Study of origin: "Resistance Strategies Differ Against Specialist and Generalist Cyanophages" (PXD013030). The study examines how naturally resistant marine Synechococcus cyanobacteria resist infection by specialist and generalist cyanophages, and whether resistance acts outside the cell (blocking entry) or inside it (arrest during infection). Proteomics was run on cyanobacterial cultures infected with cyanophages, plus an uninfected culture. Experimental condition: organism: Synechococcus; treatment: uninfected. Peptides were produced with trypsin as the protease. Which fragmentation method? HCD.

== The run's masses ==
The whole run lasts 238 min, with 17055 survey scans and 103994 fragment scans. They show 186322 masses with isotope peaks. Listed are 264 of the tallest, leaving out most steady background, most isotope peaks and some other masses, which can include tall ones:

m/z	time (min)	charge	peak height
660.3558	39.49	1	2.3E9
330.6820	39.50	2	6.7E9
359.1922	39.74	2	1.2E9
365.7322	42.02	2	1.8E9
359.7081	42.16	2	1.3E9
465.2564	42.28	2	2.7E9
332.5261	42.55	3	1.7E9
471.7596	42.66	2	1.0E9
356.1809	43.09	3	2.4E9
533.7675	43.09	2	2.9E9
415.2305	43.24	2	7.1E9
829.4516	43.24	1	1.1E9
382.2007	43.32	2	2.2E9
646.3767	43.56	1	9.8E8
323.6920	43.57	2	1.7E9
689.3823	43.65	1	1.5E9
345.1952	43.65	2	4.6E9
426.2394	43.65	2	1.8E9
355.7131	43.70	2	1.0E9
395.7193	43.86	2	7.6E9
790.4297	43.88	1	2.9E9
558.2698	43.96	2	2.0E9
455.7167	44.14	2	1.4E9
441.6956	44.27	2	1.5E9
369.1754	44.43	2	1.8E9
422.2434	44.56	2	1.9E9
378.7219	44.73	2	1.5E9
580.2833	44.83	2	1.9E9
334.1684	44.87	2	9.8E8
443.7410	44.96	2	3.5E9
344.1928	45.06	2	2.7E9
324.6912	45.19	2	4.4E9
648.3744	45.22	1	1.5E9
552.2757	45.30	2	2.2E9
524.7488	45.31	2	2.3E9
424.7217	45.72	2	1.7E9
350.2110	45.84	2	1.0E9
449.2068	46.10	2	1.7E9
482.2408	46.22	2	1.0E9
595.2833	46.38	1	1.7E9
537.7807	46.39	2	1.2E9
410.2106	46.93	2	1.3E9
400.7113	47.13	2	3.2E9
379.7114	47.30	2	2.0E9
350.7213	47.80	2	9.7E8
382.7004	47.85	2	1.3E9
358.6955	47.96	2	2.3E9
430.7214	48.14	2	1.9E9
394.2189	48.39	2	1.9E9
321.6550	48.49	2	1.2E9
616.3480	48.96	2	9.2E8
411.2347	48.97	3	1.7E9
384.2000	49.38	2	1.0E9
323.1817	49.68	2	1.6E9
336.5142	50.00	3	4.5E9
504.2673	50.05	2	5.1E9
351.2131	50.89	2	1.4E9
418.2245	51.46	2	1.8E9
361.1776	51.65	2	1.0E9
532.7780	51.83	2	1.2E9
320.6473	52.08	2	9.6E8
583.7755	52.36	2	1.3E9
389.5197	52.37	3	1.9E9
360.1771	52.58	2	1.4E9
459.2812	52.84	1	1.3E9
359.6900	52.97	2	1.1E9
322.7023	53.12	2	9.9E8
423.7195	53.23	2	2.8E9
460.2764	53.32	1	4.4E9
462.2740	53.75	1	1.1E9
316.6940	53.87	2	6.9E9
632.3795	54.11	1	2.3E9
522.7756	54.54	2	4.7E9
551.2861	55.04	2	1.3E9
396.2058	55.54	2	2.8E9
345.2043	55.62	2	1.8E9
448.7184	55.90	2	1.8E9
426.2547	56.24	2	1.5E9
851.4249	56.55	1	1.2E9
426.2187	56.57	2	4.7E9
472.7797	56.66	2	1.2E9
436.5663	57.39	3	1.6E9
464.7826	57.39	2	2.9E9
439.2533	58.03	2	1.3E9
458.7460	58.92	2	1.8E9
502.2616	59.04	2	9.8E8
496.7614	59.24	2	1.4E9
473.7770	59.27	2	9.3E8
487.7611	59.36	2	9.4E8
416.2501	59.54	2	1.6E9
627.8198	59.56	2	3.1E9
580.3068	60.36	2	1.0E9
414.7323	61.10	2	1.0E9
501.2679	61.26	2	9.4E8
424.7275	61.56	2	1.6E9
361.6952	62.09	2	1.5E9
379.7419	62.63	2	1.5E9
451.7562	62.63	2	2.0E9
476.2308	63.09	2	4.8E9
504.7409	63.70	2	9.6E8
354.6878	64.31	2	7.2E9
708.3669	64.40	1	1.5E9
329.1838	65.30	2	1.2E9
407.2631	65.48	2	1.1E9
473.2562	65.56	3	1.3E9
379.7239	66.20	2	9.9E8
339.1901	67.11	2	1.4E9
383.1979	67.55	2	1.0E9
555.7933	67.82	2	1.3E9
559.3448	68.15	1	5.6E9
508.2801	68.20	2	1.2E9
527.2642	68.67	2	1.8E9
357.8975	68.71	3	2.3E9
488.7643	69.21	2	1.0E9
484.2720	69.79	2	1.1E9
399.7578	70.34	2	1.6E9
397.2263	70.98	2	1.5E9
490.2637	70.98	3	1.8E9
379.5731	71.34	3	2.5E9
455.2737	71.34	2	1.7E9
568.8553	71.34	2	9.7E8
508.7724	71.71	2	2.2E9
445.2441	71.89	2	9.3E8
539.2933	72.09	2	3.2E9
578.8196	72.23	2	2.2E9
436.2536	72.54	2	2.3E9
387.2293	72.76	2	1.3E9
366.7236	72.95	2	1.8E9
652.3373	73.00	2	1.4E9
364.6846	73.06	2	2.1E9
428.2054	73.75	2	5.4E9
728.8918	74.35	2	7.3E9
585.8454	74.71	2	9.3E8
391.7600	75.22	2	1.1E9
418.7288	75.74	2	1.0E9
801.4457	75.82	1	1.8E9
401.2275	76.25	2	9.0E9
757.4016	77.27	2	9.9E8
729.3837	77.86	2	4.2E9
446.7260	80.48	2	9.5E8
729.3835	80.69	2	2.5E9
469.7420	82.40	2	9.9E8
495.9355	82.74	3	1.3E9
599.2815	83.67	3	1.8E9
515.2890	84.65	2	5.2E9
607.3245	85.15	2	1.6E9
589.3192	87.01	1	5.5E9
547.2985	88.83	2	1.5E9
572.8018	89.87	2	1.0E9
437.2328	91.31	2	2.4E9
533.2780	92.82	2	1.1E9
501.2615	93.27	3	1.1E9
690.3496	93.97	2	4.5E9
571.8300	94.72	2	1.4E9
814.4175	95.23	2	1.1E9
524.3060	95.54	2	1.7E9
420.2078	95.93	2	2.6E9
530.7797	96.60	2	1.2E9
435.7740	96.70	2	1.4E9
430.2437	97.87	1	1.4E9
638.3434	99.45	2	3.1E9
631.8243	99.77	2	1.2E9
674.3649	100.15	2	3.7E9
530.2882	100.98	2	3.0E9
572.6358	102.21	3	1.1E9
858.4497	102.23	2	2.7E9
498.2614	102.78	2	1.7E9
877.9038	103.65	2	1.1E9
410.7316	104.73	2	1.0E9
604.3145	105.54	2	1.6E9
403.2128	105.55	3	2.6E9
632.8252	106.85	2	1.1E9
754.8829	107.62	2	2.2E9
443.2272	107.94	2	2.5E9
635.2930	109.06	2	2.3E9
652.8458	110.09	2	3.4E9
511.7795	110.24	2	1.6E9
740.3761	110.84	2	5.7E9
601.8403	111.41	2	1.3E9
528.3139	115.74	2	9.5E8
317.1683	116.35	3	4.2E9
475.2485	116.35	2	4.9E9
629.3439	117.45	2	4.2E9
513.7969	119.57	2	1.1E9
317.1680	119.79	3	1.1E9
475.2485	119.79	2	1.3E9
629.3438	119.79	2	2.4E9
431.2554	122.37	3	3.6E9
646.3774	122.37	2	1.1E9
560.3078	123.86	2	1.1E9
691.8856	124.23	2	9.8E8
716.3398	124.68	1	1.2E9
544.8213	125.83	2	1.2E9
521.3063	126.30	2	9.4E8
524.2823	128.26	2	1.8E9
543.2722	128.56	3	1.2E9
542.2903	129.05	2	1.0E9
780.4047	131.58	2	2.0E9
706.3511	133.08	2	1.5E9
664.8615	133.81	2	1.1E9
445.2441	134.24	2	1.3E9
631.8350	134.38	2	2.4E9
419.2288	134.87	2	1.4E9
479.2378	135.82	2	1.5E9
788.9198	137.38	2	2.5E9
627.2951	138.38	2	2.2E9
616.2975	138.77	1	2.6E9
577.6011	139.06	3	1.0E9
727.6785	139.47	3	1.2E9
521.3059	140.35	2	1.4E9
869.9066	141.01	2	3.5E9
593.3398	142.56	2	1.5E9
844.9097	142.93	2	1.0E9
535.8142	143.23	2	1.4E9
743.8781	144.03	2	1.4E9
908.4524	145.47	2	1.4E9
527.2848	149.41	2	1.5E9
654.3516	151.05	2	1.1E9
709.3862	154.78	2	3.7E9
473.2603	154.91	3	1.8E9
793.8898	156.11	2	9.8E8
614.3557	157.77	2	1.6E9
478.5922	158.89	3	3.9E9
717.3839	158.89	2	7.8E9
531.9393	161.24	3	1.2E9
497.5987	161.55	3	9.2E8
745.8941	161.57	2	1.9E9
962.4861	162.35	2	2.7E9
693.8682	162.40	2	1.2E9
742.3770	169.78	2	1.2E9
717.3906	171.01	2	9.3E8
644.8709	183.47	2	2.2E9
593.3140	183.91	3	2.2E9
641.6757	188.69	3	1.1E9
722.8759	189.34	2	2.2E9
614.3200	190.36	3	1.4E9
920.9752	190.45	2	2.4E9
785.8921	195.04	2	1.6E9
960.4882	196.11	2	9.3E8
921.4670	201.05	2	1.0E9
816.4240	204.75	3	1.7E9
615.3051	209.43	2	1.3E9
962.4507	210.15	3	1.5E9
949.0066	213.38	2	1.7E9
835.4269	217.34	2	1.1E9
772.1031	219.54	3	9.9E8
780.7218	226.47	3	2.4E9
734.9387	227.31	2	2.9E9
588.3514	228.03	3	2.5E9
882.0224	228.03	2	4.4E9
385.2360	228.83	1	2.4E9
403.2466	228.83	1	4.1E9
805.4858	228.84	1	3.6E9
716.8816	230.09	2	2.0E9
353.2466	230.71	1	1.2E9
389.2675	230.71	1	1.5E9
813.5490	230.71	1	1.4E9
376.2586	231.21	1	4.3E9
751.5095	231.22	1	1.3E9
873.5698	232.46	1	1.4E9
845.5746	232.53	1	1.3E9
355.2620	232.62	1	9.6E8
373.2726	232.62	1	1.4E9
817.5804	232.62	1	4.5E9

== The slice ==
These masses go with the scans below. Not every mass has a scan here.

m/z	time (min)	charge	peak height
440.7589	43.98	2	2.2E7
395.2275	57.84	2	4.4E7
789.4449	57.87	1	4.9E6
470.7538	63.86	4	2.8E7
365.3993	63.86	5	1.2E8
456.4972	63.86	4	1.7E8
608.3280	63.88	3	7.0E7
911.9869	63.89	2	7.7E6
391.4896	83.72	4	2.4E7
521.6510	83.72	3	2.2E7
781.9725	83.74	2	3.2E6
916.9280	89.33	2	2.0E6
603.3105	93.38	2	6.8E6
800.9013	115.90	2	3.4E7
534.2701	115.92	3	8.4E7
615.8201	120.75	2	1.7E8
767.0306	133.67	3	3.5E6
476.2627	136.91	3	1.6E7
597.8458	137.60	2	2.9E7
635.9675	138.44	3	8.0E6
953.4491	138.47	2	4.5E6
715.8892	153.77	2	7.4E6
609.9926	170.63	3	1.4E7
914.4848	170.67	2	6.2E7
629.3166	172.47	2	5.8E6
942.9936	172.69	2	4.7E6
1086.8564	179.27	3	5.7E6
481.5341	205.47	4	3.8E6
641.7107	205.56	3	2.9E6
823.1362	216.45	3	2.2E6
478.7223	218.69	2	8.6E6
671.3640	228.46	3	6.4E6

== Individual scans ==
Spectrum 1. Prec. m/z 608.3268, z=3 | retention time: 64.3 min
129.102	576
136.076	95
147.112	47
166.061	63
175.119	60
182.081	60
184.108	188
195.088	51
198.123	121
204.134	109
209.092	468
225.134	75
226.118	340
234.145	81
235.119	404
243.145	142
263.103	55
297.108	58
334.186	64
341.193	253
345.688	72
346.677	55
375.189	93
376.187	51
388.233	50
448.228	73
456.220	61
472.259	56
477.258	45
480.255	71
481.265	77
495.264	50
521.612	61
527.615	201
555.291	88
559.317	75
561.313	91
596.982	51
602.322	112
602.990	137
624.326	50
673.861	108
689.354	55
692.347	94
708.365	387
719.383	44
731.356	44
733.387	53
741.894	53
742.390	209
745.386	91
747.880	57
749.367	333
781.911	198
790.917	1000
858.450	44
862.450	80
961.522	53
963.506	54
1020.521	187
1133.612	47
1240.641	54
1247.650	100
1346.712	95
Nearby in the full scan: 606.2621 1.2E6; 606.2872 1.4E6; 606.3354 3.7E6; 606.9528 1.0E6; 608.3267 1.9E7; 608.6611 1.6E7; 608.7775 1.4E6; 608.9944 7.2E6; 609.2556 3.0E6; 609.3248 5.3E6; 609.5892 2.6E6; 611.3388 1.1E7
Rank 1: NKPHVNIGTIGHVDHGK - high, 99%
Explained peaks: y15++ (790.92), y1-H2O (129.10), internal-PH (235.12), b2-NH3 (226.12), y7 (749.37), y3 (341.19), y14++ (742.39), y15+++ (527.62), y15-H2O++ (781.91), y10 (1020.52), b2 (243.15), parent-H2O+++ (602.32), y2 (204.13), y13++ (673.86), y12 (1247.65), y13 (1346.71), y6 (692.35), y7++ (375.19), internal-PHVNI (561.31), y5 (555.29), y8 (862.45), b9++ (481.27), b2-H2O (225.13), internal-PHVN (448.23), b6++ (345.69), internal-PHV (334.19), y4 (456.22), b9-H2O++ (472.26), y6++ (346.68), y9 (963.51), b9 (961.52), b14++ (741.89), b14-NH3++ (733.39), internal-GH (195.09), y12++ (624.33), y14+++ (495.26), y1 (147.11), y11 (1133.61), b4 (477.26), y7-H2O (731.36)

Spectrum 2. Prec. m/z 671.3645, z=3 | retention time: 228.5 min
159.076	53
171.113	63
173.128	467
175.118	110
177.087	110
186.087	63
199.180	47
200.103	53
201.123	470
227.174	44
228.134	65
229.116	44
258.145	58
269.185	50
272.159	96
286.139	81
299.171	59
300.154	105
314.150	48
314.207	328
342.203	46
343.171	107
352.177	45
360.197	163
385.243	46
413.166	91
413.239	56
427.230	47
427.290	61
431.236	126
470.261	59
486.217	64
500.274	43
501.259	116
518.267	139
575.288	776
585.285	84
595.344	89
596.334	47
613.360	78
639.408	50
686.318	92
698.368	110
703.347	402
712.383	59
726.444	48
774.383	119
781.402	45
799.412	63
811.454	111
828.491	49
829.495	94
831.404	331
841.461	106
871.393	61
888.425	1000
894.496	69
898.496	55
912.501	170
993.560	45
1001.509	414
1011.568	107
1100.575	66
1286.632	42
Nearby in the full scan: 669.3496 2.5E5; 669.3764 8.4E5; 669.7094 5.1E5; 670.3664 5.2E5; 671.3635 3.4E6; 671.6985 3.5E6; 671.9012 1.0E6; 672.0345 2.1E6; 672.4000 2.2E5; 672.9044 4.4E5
Rank 1: SLLLDALDAVLGGAQGSAGQR - high, 99%
Explained peaks: y10 (888.43), y6 (575.29), b2 (201.12), a2 (173.13), y11 (1001.51), y7 (703.35), y9 (831.40), b3 (314.21), b9 (912.50), y3 (360.20), y5 (518.27), y4 (431.24), y8 (774.38), y11++ (501.26), y1 (175.12), y3-NH3 (343.17), b10 (1011.57), b8 (841.46), internal-LDA (300.15), y7-NH3 (686.32), b6-H2O (595.34), internal-DAV (286.14), b6 (613.36), b9-H2O (894.50), y12 (1100.58), internal-LGG (228.13), internal-AV (171.11), internal-QG (186.09), y10-NH3 (871.39), b4 (427.29), internal-LGGA (299.17), internal-LLDA (413.24), internal-AQ (200.10), internal-SA (159.08), b7 (726.44), internal-LL-CO (199.18), internal-LLD (342.20), b10-H2O (993.56), y7++ (352.18), internal-LL (227.17), internal-LD (229.12), y14 (1286.63)

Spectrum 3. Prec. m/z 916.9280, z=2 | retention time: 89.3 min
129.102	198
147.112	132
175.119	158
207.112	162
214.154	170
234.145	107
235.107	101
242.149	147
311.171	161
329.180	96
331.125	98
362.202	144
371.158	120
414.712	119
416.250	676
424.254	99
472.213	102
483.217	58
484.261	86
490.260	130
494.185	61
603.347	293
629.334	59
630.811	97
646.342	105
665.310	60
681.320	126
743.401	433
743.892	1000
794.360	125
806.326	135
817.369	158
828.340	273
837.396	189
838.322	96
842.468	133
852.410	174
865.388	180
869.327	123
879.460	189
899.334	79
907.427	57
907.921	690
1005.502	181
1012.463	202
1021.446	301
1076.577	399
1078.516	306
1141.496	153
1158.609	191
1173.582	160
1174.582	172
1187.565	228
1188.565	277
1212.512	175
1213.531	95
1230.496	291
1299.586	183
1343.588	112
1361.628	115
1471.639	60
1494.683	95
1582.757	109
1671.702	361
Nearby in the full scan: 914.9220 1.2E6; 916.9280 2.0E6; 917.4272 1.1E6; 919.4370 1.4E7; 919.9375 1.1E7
Rank 1: EGERPGSDGVMDIGASQK - fairly high, 90%
Explained peaks: parent-H2O++ (907.92), y6 (603.35), b12 (1230.50), b8 (828.34), y1-H2O (129.10), y10 (1005.50), y17++ (852.41), internal-IGA (242.15), y3 (362.20), y1 (147.11), y5 (490.26), y14++ (681.32), y14 (1361.63), b13 (1343.59), b4 (472.21), internal-IGAS (329.18), b15 (1471.64)

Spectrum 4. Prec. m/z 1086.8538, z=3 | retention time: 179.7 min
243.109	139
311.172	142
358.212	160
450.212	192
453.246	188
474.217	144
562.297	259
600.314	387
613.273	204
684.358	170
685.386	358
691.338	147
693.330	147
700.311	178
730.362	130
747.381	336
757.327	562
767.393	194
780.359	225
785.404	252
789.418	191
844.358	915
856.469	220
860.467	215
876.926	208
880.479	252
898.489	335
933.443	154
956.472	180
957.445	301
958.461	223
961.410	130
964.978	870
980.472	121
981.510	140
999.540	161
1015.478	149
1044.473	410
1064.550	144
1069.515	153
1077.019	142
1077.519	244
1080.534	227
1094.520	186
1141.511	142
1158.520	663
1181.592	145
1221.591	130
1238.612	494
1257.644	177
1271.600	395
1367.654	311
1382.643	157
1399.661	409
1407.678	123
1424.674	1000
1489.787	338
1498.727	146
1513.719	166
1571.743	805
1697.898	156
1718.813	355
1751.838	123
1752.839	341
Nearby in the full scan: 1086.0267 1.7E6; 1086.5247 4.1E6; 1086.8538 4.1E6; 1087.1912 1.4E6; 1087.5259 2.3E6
Rank 1: LASDSPLTLTTEESGEQVQLNSLSGSYQM[Oxidation]R selected as M+1 - high, 98%
Explained peaks: y7 (844.36), y10 (1158.52), y6 (757.33), y9 (1044.47), y12 (1399.66), y11 (1271.60), b9 (898.49), y8 (957.45), b9-H2O (880.48), b8 (785.40), y7-CH4SO (780.36), y4 (613.27), b8-H2O (767.39), y3 (450.21), y10-CH4SO (1094.52), y5 (700.31), b7 (684.36), b10 (999.54), y12-NH3 (1382.64), y6-CH4SO (693.33), y12-H2O++ (691.34), y13 (1498.73), b5 (474.22), b10-H2O (981.51), y9-CH4SO (980.47)

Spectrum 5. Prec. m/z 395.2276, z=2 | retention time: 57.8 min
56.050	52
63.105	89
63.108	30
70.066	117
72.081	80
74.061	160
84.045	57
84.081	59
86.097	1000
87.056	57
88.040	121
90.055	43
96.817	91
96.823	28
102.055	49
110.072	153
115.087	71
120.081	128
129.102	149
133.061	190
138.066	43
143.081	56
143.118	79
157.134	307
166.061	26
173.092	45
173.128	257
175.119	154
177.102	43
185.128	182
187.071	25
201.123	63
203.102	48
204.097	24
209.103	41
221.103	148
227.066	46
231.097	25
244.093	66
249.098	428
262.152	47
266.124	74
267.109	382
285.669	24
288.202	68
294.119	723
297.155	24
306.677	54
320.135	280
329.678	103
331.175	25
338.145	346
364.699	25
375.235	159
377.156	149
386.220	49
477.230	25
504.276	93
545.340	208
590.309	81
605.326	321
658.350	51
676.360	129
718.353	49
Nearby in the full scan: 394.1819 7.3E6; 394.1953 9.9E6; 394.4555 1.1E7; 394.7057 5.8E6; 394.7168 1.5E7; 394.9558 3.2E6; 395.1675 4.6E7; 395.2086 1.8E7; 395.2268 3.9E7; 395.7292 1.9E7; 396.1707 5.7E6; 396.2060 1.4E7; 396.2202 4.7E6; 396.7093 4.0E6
Rank 1: LATELSR - high, 99%
Explained peaks: imm. L/I (86.10), y5 (605.33), a2 (157.13), b2 (185.13), imm. T (74.06), y3 (375.24), y1 (175.12), y6 (676.36), y6-H2O++ (329.68), y4 (504.28), imm. E-H2O (84.05), y6-H2O (658.35), parent-H2O++ (386.22), imm. E (102.06), y2 (262.15)

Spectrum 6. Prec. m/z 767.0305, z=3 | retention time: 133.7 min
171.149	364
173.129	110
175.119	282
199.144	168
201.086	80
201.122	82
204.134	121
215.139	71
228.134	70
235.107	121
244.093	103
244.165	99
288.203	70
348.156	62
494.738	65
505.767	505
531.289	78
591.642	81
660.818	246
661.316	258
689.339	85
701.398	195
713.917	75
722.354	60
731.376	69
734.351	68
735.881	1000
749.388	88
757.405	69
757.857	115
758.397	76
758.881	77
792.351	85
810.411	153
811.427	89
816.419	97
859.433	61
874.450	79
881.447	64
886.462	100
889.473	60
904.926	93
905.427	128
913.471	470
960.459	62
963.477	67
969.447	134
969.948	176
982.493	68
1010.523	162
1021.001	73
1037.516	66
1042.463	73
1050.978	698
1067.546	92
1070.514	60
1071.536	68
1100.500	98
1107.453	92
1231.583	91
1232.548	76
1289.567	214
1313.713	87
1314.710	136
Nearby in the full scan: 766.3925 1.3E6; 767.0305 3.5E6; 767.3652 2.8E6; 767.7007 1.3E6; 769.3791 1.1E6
Rank 1: RAM[Oxidation]AQSMLTALDNSDEGSVER selected as M+2 - very low, 30%
Explained peaks: y1 (175.12), b6 (661.32), b8 (905.43), y10 (1107.45), b7 (792.35), b9-H2O++ (494.74)

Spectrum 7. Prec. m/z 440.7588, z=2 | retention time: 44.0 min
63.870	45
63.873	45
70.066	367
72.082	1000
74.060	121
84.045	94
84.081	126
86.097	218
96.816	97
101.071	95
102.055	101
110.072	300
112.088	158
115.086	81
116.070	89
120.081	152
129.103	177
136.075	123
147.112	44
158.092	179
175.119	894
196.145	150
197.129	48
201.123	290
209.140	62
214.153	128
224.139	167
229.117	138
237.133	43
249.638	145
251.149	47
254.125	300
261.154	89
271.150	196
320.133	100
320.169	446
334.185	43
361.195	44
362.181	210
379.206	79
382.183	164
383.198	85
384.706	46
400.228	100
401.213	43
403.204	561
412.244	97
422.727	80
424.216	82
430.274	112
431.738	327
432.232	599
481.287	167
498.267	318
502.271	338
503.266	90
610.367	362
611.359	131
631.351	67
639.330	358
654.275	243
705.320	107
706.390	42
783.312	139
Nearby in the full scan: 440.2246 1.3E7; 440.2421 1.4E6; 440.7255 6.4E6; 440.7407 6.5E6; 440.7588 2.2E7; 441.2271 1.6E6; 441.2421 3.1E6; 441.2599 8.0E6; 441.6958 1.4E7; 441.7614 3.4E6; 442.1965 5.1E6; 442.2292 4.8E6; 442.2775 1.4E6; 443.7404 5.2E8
Rank 1: unknown

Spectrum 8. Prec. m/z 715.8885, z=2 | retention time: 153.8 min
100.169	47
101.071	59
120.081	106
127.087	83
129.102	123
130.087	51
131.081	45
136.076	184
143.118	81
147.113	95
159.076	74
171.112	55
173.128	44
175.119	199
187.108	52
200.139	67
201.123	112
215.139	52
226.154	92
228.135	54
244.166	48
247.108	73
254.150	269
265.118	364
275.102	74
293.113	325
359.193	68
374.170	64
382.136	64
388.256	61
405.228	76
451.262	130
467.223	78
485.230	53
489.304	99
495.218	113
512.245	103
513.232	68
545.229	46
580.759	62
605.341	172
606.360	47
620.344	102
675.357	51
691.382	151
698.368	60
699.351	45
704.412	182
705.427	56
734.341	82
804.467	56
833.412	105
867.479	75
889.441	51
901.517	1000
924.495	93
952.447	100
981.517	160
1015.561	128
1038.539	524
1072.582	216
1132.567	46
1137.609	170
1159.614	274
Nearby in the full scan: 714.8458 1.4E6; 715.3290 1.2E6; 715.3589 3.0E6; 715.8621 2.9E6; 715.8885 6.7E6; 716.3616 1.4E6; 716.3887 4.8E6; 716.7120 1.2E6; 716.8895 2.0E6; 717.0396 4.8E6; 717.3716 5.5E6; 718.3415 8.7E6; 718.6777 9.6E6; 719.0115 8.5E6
Rank 1: GTLSGNPLAMTAGIK - high, 99%
Explained peaks: y9 (901.52), y12 (1159.61), b3-H2O (254.15), y11 (1072.58), y7 (691.38), y9++ (451.26), y10 (1015.56), y1-H2O (129.10), b6-H2O (512.25), y6 (620.34), y5 (489.30), y1 (147.11), b2 (159.08), b4 (359.19), b6-NH3 (513.23), y4 (388.26), y8 (804.47), y1-NH3 (130.09), a3 (244.17), a2 (131.08)

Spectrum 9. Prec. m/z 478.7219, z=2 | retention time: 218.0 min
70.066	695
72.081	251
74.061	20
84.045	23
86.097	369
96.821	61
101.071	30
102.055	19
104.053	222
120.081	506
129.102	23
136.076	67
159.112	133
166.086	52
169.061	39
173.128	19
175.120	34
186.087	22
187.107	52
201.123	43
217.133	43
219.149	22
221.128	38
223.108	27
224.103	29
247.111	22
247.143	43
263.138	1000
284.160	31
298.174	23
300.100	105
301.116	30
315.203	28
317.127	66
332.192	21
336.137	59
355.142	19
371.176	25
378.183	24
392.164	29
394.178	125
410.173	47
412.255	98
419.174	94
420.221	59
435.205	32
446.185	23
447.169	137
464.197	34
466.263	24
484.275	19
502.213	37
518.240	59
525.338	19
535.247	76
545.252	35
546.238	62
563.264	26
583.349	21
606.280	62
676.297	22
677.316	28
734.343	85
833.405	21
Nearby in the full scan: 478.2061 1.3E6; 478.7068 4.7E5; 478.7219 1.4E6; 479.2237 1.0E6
Rank 1: QGMFVMPF - high, 99%
Explained peaks: y2 (263.14), imm. P (70.07), imm. F (120.08), imm. V (72.08), imm. M (104.05), b4-NH3 (447.17), y3 (394.18), b3-NH3 (300.10), b3 (317.13), b5-NH3 (546.24), internal-GMF (336.14), y1 (166.09), internal-FV (247.14), b2-NH3 (169.06), b5-H2O (545.25), b4 (464.20), internal-GMFV (435.21), a1 (101.07), b5 (563.26), internal-MFV (378.18), b4-H2O (446.19), imm. Q-NH3 (84.05), b6-H2O (676.30), internal-FV-CO (219.15), b2 (186.09)

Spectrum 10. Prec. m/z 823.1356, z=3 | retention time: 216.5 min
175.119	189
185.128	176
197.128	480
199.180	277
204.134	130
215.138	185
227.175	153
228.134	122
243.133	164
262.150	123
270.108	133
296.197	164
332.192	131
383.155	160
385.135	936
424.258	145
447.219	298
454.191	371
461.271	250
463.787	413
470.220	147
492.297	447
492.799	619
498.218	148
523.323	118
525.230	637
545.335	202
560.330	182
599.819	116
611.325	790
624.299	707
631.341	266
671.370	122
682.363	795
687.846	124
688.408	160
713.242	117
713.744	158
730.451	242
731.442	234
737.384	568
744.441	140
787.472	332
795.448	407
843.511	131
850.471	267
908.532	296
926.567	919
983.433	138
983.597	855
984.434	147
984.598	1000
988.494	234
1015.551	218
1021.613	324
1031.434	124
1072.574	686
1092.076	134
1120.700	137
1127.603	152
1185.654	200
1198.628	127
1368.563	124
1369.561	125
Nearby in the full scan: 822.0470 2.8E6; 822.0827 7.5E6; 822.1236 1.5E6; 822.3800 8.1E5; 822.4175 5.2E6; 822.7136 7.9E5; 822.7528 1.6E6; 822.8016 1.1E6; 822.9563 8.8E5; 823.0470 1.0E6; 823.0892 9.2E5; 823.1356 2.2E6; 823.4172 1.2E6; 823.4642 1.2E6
Rank 1: LALPVTATVASGSLLGGDAQVALVSR selected as M+1 - fairly high, 90%
Explained peaks: y11 (1072.57), y18++ (850.47), y10 (1015.55), y5 (545.34), y12 (1185.65), y1 (175.12), b2 (185.13), y8 (843.51), y2 (262.15)

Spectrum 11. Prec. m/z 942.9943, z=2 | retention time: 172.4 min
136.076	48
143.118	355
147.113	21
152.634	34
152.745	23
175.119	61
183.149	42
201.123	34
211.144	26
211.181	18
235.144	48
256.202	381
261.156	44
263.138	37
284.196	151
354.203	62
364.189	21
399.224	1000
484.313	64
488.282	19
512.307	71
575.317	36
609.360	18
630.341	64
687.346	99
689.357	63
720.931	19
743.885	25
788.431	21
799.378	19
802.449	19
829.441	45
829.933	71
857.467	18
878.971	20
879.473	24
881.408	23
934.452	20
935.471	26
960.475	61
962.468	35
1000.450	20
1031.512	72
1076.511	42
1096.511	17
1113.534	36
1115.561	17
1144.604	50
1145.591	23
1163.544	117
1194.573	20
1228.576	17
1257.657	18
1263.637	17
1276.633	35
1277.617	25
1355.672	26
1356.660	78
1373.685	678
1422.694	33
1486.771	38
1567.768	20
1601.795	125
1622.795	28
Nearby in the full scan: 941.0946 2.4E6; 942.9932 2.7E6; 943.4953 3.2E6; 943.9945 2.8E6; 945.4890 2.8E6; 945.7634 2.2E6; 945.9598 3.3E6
Rank 1: [Carbamidomethyl]-LIDIPISNC[Carbamidomethyl]INSNINK - medium, 65%
Explained peaks: b3 (399.22), y12 (1373.69), a2 (256.20), a1 (143.12), b2 (284.20), y14 (1601.80), y10 (1163.54), y12++ (687.35), y12-NH3 (1356.66), b4 (512.31), a4 (484.31), y6 (689.36), y2 (261.16), y9 (1076.51), internal-IP-CO (183.15), y13 (1486.77), y5 (575.32), y11 (1276.63), y8 (962.47), internal-IS (201.12), y12-H2O (1355.67), internal-IP (211.14), y13++ (743.89), y1 (147.11), y4 (488.28), y7 (802.45), b5 (609.36)

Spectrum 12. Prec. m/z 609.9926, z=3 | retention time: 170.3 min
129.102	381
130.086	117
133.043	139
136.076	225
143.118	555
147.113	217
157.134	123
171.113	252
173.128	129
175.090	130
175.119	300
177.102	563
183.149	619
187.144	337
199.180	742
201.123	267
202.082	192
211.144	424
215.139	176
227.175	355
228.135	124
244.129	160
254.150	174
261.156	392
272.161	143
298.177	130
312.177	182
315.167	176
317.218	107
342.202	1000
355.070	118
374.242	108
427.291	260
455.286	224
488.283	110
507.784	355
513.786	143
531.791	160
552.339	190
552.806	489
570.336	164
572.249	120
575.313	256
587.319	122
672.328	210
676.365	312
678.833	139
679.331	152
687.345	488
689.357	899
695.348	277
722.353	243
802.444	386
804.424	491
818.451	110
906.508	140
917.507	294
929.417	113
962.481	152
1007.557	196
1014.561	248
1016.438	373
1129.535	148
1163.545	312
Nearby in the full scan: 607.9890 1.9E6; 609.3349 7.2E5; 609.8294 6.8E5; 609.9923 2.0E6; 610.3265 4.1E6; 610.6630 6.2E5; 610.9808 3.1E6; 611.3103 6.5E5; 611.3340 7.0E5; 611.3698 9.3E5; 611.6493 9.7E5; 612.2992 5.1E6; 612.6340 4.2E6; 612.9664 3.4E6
Rank 1: LIDIPISNC[Carbamidomethyl]INSNINK - high, 99%
Explained peaks: b3 (342.20), y6 (689.36), a2 (199.18), y12++ (687.35), y2 (261.16), y7 (802.44), y1-H2O (129.10), b2 (227.18), y10 (1163.55), a4 (427.29), y5 (575.31), b4 (455.29), y1 (147.11), y6-NH3 (672.33), b5 (552.34), internal-ISN (315.17), y2-NH3 (244.13), y8 (962.48), y12-NH3++ iso1 (679.33), imm. C(cam) (133.04), y12-NH3++ (678.83), internal-PIS (298.18), internal-PISNC[Carbamidomethyl] (572.25), y1-NH3 (130.09), y4 (488.28), y3 (374.24)

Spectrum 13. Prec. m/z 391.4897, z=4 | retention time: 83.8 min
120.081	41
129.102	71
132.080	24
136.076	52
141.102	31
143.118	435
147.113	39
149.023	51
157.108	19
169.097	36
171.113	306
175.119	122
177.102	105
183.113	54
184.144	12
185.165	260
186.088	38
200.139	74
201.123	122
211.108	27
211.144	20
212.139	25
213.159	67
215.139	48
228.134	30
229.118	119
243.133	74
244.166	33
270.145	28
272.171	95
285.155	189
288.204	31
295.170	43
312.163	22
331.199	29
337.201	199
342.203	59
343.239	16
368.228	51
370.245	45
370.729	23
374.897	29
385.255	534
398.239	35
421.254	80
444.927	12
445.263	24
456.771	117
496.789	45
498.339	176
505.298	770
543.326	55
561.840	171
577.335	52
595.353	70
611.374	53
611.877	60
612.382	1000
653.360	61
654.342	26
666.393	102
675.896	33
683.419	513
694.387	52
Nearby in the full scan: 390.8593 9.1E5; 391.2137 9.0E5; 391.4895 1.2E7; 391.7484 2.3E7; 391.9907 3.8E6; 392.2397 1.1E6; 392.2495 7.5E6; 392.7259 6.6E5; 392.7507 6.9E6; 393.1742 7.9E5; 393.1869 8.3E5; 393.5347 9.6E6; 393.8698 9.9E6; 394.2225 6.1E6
Rank 1: VIEVLPATKPSRPR - high, 99%
Explained peaks: y9++ (505.30), a2 (185.17), y9+++ (337.20), y10++ (561.84), y1 (175.12), y8++ (456.77), y2 (272.17), y7++ (421.25), b2 (213.16), y11++ iso1 (611.88), b3 (342.20), y11++ (611.37), y9-NH3++ (496.79), internal-PATK (398.24), y12++ (675.90), y10+++ (374.90), internal-PAT (270.15), y6++ (370.73), y1-H2O (157.11)

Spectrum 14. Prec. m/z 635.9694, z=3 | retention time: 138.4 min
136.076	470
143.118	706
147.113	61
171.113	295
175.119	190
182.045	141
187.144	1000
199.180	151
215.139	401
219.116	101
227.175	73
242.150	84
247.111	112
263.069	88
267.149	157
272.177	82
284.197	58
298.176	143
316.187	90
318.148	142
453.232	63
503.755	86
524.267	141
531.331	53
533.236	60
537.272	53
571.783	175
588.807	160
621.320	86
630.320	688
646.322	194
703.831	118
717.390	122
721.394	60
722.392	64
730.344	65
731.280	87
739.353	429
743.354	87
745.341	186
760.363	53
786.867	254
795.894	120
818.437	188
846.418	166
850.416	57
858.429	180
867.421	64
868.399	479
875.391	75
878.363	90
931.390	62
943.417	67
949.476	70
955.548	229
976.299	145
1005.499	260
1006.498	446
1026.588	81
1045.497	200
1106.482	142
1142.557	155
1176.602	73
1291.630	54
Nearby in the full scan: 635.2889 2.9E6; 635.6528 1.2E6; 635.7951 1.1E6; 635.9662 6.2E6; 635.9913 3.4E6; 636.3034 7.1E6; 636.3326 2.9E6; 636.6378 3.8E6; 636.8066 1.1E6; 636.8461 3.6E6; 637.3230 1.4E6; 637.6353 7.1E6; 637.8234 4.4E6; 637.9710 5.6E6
Rank 1: AVYSEDVHFIDPTQER - high, 99%
Explained peaks: a2 (143.12), y5 (630.32), y14++ (868.40), imm. Y (136.08), b2 (171.11), y8 (1005.50), y13++ (786.87), y1 (175.12), y6 (745.34), y7 (858.43), y9++ (571.78), y9 (1142.56), y12++ (743.35), y10++ (621.32)

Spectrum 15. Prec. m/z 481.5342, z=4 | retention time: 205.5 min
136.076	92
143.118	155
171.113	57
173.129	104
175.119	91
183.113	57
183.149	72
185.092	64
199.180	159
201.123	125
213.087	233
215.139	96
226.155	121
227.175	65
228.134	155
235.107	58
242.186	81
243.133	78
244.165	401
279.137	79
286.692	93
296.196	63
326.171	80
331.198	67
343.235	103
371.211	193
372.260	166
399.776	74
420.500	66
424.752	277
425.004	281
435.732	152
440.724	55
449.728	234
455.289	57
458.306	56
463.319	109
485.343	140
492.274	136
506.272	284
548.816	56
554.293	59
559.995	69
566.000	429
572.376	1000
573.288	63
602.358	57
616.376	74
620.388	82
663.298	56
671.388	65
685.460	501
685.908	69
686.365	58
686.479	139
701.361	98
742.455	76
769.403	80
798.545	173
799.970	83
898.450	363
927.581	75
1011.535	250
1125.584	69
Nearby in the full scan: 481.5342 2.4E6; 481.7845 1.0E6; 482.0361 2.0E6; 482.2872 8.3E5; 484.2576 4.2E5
Rank 1: GGLPDIKDSLELLSLKPK - high, 99%
Explained peaks: y5 (572.38), y6 (685.46), y15+++ (566.00), y2 (244.17), y15++++ iso1 (425.00), y15++++ (424.75), internal-PD (213.09), y7 (798.55), y3 (372.26), internal-LL-CO (199.18), b3 (228.13), internal-GL-CO (143.12), y4 (485.34), internal-SL (201.12), y2-H2O (226.16), internal-SL-CO (173.13), y6++ (343.24), internal-LE-CO (215.14), y5++ (286.69), y14++ (799.97), internal-IK (242.19), internal-LPD (326.17), internal-LE (243.13), y13++ (742.46), y8 (927.58), y7++ (399.78), b11 (1125.58), internal-LL (227.18), internal-PD-CO (185.09), b11-H2O++ (554.29), internal-GL (171.11), internal-SL-H2O (183.11), y8-H2O++ (455.29)

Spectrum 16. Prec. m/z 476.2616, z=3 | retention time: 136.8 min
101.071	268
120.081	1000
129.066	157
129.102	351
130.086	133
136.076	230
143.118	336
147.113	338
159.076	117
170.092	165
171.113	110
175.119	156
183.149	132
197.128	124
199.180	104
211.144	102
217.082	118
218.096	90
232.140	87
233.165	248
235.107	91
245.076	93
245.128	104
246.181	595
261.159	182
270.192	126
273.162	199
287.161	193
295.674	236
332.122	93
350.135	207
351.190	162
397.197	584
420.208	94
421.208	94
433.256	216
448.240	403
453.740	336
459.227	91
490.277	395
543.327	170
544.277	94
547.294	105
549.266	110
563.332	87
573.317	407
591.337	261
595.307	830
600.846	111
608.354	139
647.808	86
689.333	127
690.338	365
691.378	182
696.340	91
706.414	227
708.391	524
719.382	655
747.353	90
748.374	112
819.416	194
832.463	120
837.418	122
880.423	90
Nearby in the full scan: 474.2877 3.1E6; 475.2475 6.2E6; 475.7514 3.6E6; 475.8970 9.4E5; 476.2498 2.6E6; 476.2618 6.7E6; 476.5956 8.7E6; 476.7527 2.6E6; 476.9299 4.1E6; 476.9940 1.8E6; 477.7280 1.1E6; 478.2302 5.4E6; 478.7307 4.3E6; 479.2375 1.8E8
Rank 1: RLYGTQLFSDVK - high, 99%
Explained peaks: imm. F (120.08), y5 (595.31), b6 (719.38), y2 (246.18), y6 (708.39), b5-H2O (573.32), y4 (448.24), b4 (490.28), y1-H2O (129.10), y1 (147.11), imm. Q (101.07), internal-LF-CO (233.17), imm. Y (136.08), b3 (433.26), internal-FSD (350.14), y7-NH3 (819.42), b5-H2O++ (287.16), internal-LF (261.16), b6-H2O++ (351.19), y1-NH3 (130.09), b2 (270.19), b7 (832.46), internal-GT (159.08), internal-FSD-H2O (332.12), internal-FS (235.11)

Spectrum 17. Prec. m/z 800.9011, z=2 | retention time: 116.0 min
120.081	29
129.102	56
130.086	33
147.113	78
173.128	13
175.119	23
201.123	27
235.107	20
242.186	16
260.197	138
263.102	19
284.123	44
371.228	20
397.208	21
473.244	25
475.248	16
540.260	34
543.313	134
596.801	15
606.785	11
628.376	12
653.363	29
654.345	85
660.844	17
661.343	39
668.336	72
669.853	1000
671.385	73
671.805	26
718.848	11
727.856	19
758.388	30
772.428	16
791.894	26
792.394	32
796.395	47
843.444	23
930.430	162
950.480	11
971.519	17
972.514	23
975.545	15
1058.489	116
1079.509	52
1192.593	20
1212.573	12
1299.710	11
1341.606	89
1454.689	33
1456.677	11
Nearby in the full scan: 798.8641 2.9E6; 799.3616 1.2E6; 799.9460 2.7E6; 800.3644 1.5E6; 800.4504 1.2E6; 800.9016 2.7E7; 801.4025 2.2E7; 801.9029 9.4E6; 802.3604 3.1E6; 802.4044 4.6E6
Rank 1: FDPLREGDQPGELK - high, 99%
Explained peaks: y12++ (669.85), b8 (930.43), y2 (260.20), y5 (543.31), b9 (1058.49), b12 (1341.61), y6-NH3 (654.35), y1 (147.11), internal-PLREGD (668.34), y1-H2O (129.10), internal-PGE (284.12), y12-NH3++ (661.34), y1-NH3 (130.09), b13 (1454.69), parent-NH3++ (792.39), b6 (758.39), y6-H2O (653.36), imm. F (120.08), parent-H2O++ (791.89), b4 (473.24), internal-PGEL (397.21), a2 (235.11), y3-H2O (371.23), b2 (263.10), y12-H2O++ (660.84), y2-H2O (242.19), b11 (1212.57), b11++ (606.79), b13-H2O++ (718.85)

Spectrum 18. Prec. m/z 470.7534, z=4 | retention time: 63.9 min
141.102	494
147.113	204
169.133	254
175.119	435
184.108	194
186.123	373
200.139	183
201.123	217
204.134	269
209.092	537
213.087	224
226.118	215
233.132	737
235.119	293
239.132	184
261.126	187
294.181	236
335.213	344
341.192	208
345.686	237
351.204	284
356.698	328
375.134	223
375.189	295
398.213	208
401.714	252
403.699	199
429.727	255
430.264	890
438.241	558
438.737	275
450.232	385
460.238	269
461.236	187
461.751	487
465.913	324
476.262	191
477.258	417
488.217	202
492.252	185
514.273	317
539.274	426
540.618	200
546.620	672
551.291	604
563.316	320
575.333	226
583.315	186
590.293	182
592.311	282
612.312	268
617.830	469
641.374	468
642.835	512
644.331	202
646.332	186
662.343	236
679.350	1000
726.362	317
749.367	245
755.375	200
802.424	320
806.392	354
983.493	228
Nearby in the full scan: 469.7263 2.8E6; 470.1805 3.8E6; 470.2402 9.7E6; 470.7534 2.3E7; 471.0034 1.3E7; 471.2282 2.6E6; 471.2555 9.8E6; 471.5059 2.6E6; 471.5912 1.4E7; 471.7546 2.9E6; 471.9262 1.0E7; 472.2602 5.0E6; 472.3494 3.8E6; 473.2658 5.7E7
Against scan 1, this peptide measures about 57.03 Da heavier. Shared peaks include scan 1's b4, b6++, y1 and y2. Shifted by that mass, divided by the ion's charge: scan 1's y3 to 398.21, y5 to 612.31, y6 to 749.37, y6++ to 375.19, y7 to 806.39.
Rank 1: NKPHVNIGTIGHVDH[Carbamidomethyl]GK - low, 50%; alternatively NKPHVNIGTIGHVD[Carbamidomethyl]HGK - very low, 15%; alternatively NKPHVNIGTIGH[Carbamidomethyl]VDHGK - very low, 5%
Explained peaks for the leading candidate: y15+++ (546.62), y10++ (539.27), b4 (477.26), y2-H2O (186.12), y7 (806.39), y14+++ (514.27), y6++ (375.19), y2 (204.13), y8++ (460.24), y5 (612.31), y6 (749.37), b6++ (345.69), b2-NH3 (226.12), y3 (398.21), y1 (147.11), y12-NH3++ (644.33), y7++ (403.70), b4++ (239.13)

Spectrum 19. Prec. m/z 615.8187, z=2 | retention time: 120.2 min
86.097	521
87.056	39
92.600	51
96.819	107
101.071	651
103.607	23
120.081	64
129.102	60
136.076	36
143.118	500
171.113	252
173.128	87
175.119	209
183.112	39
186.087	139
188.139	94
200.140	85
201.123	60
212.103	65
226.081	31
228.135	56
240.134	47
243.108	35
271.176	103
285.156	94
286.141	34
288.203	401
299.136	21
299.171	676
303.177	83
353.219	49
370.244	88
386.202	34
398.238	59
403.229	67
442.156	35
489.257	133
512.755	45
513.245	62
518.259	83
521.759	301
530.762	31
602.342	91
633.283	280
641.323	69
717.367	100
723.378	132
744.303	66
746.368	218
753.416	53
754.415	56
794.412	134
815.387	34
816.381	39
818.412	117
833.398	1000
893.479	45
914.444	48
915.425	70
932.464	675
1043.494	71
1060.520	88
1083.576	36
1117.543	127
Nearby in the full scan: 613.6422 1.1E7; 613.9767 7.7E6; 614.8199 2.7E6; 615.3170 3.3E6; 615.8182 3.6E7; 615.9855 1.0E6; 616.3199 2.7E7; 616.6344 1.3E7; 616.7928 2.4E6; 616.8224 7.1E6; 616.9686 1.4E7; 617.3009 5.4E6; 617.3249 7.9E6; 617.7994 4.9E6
Rank 1: LGQVSIDDDLR - high, 99%
Explained peaks: y7 (833.40), b3 (299.17), y8 (932.46), imm. Q (101.07), imm. L/I (86.10), a2 (143.12), y2 (288.20), y9-H2O++ (521.76), y5 (633.28), b2 (171.11), y6 (746.37), y1 (175.12), internal-GQ (186.09), y10 (1117.54), a3 (271.18), internal-GQV (285.16), y9 (1060.52), a4 (370.24), internal-SI-CO (173.13), internal-QV-CO (200.14), y4 (518.26), y9-NH3 (1043.49), y3 (403.23), internal-SI (201.12), b4 (398.24), internal-QV (228.14), internal-SI-H2O (183.11), y3-NH3 (386.20), y7-H2O (815.39), y9++ (530.76)

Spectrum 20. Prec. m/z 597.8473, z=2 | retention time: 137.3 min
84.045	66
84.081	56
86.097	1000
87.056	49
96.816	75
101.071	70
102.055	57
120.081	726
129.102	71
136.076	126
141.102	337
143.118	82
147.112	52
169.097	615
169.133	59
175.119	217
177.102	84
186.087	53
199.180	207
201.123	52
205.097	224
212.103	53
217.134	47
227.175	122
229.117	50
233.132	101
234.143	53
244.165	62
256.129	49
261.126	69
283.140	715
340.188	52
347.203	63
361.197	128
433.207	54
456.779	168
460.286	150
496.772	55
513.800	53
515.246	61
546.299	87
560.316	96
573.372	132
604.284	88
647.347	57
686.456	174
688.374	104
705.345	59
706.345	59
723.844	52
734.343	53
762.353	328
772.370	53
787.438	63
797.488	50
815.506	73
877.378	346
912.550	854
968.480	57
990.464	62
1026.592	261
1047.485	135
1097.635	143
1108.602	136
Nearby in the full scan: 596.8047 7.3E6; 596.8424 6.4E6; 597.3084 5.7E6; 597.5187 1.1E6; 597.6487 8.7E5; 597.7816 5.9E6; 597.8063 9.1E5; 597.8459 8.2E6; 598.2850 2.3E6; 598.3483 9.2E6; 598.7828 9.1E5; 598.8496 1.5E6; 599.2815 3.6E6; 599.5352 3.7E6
Rank 1: PANPELILTAR - high, 99%
Explained peaks: imm. L/I (86.10), y8 (912.55), b3 (283.14), b2 (169.10), a2 (141.10), y9 (1026.59), y1 (175.12), internal-LI-CO (199.18), y6 (686.46), y8++ (456.78), y4 (460.29), y10 (1097.64), y5 (573.37), internal-LI (227.18), y7 (815.51), imm. E-H2O (84.05), y3 (347.20), imm. E (102.06), y9++ (513.80), internal-NP (212.10), internal-AN (186.09), internal-PEL (340.19), y7-H2O (797.49), imm. N (87.06)

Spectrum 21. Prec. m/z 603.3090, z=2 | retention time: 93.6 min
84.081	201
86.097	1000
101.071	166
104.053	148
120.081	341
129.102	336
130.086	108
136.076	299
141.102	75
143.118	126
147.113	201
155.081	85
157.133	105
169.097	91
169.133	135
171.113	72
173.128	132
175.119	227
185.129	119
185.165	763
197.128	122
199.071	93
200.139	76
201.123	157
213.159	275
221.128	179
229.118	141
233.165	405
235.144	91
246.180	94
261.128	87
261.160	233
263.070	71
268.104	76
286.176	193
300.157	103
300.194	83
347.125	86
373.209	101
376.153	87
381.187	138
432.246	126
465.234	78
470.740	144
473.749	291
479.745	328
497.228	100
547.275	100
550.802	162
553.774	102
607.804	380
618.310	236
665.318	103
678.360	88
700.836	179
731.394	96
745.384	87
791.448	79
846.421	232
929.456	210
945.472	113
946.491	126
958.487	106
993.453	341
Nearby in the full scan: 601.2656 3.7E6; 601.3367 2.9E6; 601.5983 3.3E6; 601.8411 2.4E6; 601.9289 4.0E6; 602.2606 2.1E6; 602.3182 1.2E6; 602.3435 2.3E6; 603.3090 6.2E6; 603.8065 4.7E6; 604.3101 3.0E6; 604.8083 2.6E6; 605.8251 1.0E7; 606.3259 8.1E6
Rank 1: VIM[Oxidation]DLADGEVK - high, 99%
Explained peaks: imm. L/I (86.10), a2 (185.17), y9 (993.45), y1-H2O (129.10), b2 (213.16), y6 (618.31), y8 (846.42), y9-CH4SO (929.46), imm. K-NH3 (84.08), y1 (147.11), imm. M (104.05), y4 (432.25), y1-NH3 (130.09), internal-DLA (300.16), y10++ (553.77), y9++ (497.23), y5 (547.28), y7 (731.39), y2 (246.18), internal-IM[Oxidation]D (376.15), y9-CH4SO++ (465.23)

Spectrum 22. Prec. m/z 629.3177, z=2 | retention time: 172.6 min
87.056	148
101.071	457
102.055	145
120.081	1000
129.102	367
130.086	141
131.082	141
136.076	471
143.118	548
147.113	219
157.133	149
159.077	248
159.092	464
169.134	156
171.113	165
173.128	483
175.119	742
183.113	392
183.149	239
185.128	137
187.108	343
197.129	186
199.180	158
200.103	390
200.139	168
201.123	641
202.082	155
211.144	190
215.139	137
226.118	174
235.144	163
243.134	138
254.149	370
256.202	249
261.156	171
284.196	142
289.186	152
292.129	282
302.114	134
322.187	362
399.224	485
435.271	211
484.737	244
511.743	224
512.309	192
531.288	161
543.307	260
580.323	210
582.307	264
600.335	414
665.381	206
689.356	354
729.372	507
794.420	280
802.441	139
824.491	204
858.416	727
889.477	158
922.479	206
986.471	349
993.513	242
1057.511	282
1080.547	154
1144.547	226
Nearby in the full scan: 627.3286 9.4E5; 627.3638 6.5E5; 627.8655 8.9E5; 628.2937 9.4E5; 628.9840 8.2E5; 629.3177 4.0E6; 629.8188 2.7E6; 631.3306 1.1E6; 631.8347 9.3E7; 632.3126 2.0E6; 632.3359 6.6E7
Rank 1: LSAQEFM[Oxidation]IFR - high, 99%
Explained peaks: imm. F (120.08), y1 (175.12), y6 (858.42), b2 (201.12), y5 (729.37), a2 (173.13), imm. Q (101.07), b2-H2O (183.11), b3-H2O (254.15), y2 (322.19), y7 (986.47), y8 (1057.51), y6-CH4SO (794.42), y4 (582.31), y7-H2O++ (484.74), y8-CH4SO (993.51), y9 (1144.55), y3 (435.27), y5-CH4SO (665.38), y7-CH4SO (922.48), y9-CH4SO (1080.55), imm. E (102.06)

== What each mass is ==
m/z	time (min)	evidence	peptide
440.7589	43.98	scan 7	unassigned
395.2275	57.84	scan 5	LATELSR
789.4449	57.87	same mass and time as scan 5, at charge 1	LATELSR
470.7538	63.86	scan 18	NKPHVNIGTIGHVDH[Carbamidomethyl]GK (uncertain)
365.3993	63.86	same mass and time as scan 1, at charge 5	NKPHVNIGTIGHVDHGK
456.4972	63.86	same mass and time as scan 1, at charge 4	NKPHVNIGTIGHVDHGK
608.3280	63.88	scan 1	NKPHVNIGTIGHVDHGK
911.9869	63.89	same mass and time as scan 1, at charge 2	NKPHVNIGTIGHVDHGK
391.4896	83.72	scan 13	VIEVLPATKPSRPR
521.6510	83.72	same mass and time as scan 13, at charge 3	VIEVLPATKPSRPR
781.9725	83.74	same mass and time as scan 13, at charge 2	VIEVLPATKPSRPR
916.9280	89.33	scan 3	EGERPGSDGVMDIGASQK
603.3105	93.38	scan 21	VIM[Oxidation]DLADGEVK
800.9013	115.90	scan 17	FDPLREGDQPGELK
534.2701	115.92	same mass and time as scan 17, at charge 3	FDPLREGDQPGELK
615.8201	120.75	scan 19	LGQVSIDDDLR
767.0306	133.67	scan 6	RAM[Oxidation]AQSMLTALDNSDEGSVER selected as M+2 (only a guess)
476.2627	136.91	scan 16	RLYGTQLFSDVK
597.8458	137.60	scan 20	PANPELILTAR
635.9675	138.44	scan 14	AVYSEDVHFIDPTQER
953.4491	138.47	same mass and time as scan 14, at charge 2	AVYSEDVHFIDPTQER
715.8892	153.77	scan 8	GTLSGNPLAMTAGIK
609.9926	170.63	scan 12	LIDIPISNC[Carbamidomethyl]INSNINK
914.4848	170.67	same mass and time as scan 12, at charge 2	LIDIPISNC[Carbamidomethyl]INSNINK
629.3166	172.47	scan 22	LSAQEFM[Oxidation]IFR
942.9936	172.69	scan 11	[Carbamidomethyl]-LIDIPISNC[Carbamidomethyl]INSNINK (uncertain)
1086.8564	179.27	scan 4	LASDSPLTLTTEESGEQVQLNSLSGSYQM[Oxidation]R selected as M+1
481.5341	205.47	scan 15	GGLPDIKDSLELLSLKPK
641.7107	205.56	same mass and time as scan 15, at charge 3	GGLPDIKDSLELLSLKPK
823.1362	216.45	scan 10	LALPVTATVASGSLLGGDAQVALVSR selected as M+1
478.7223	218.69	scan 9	QGMFVMPF
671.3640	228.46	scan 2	SLLLDALDAVLGGAQGSAGQR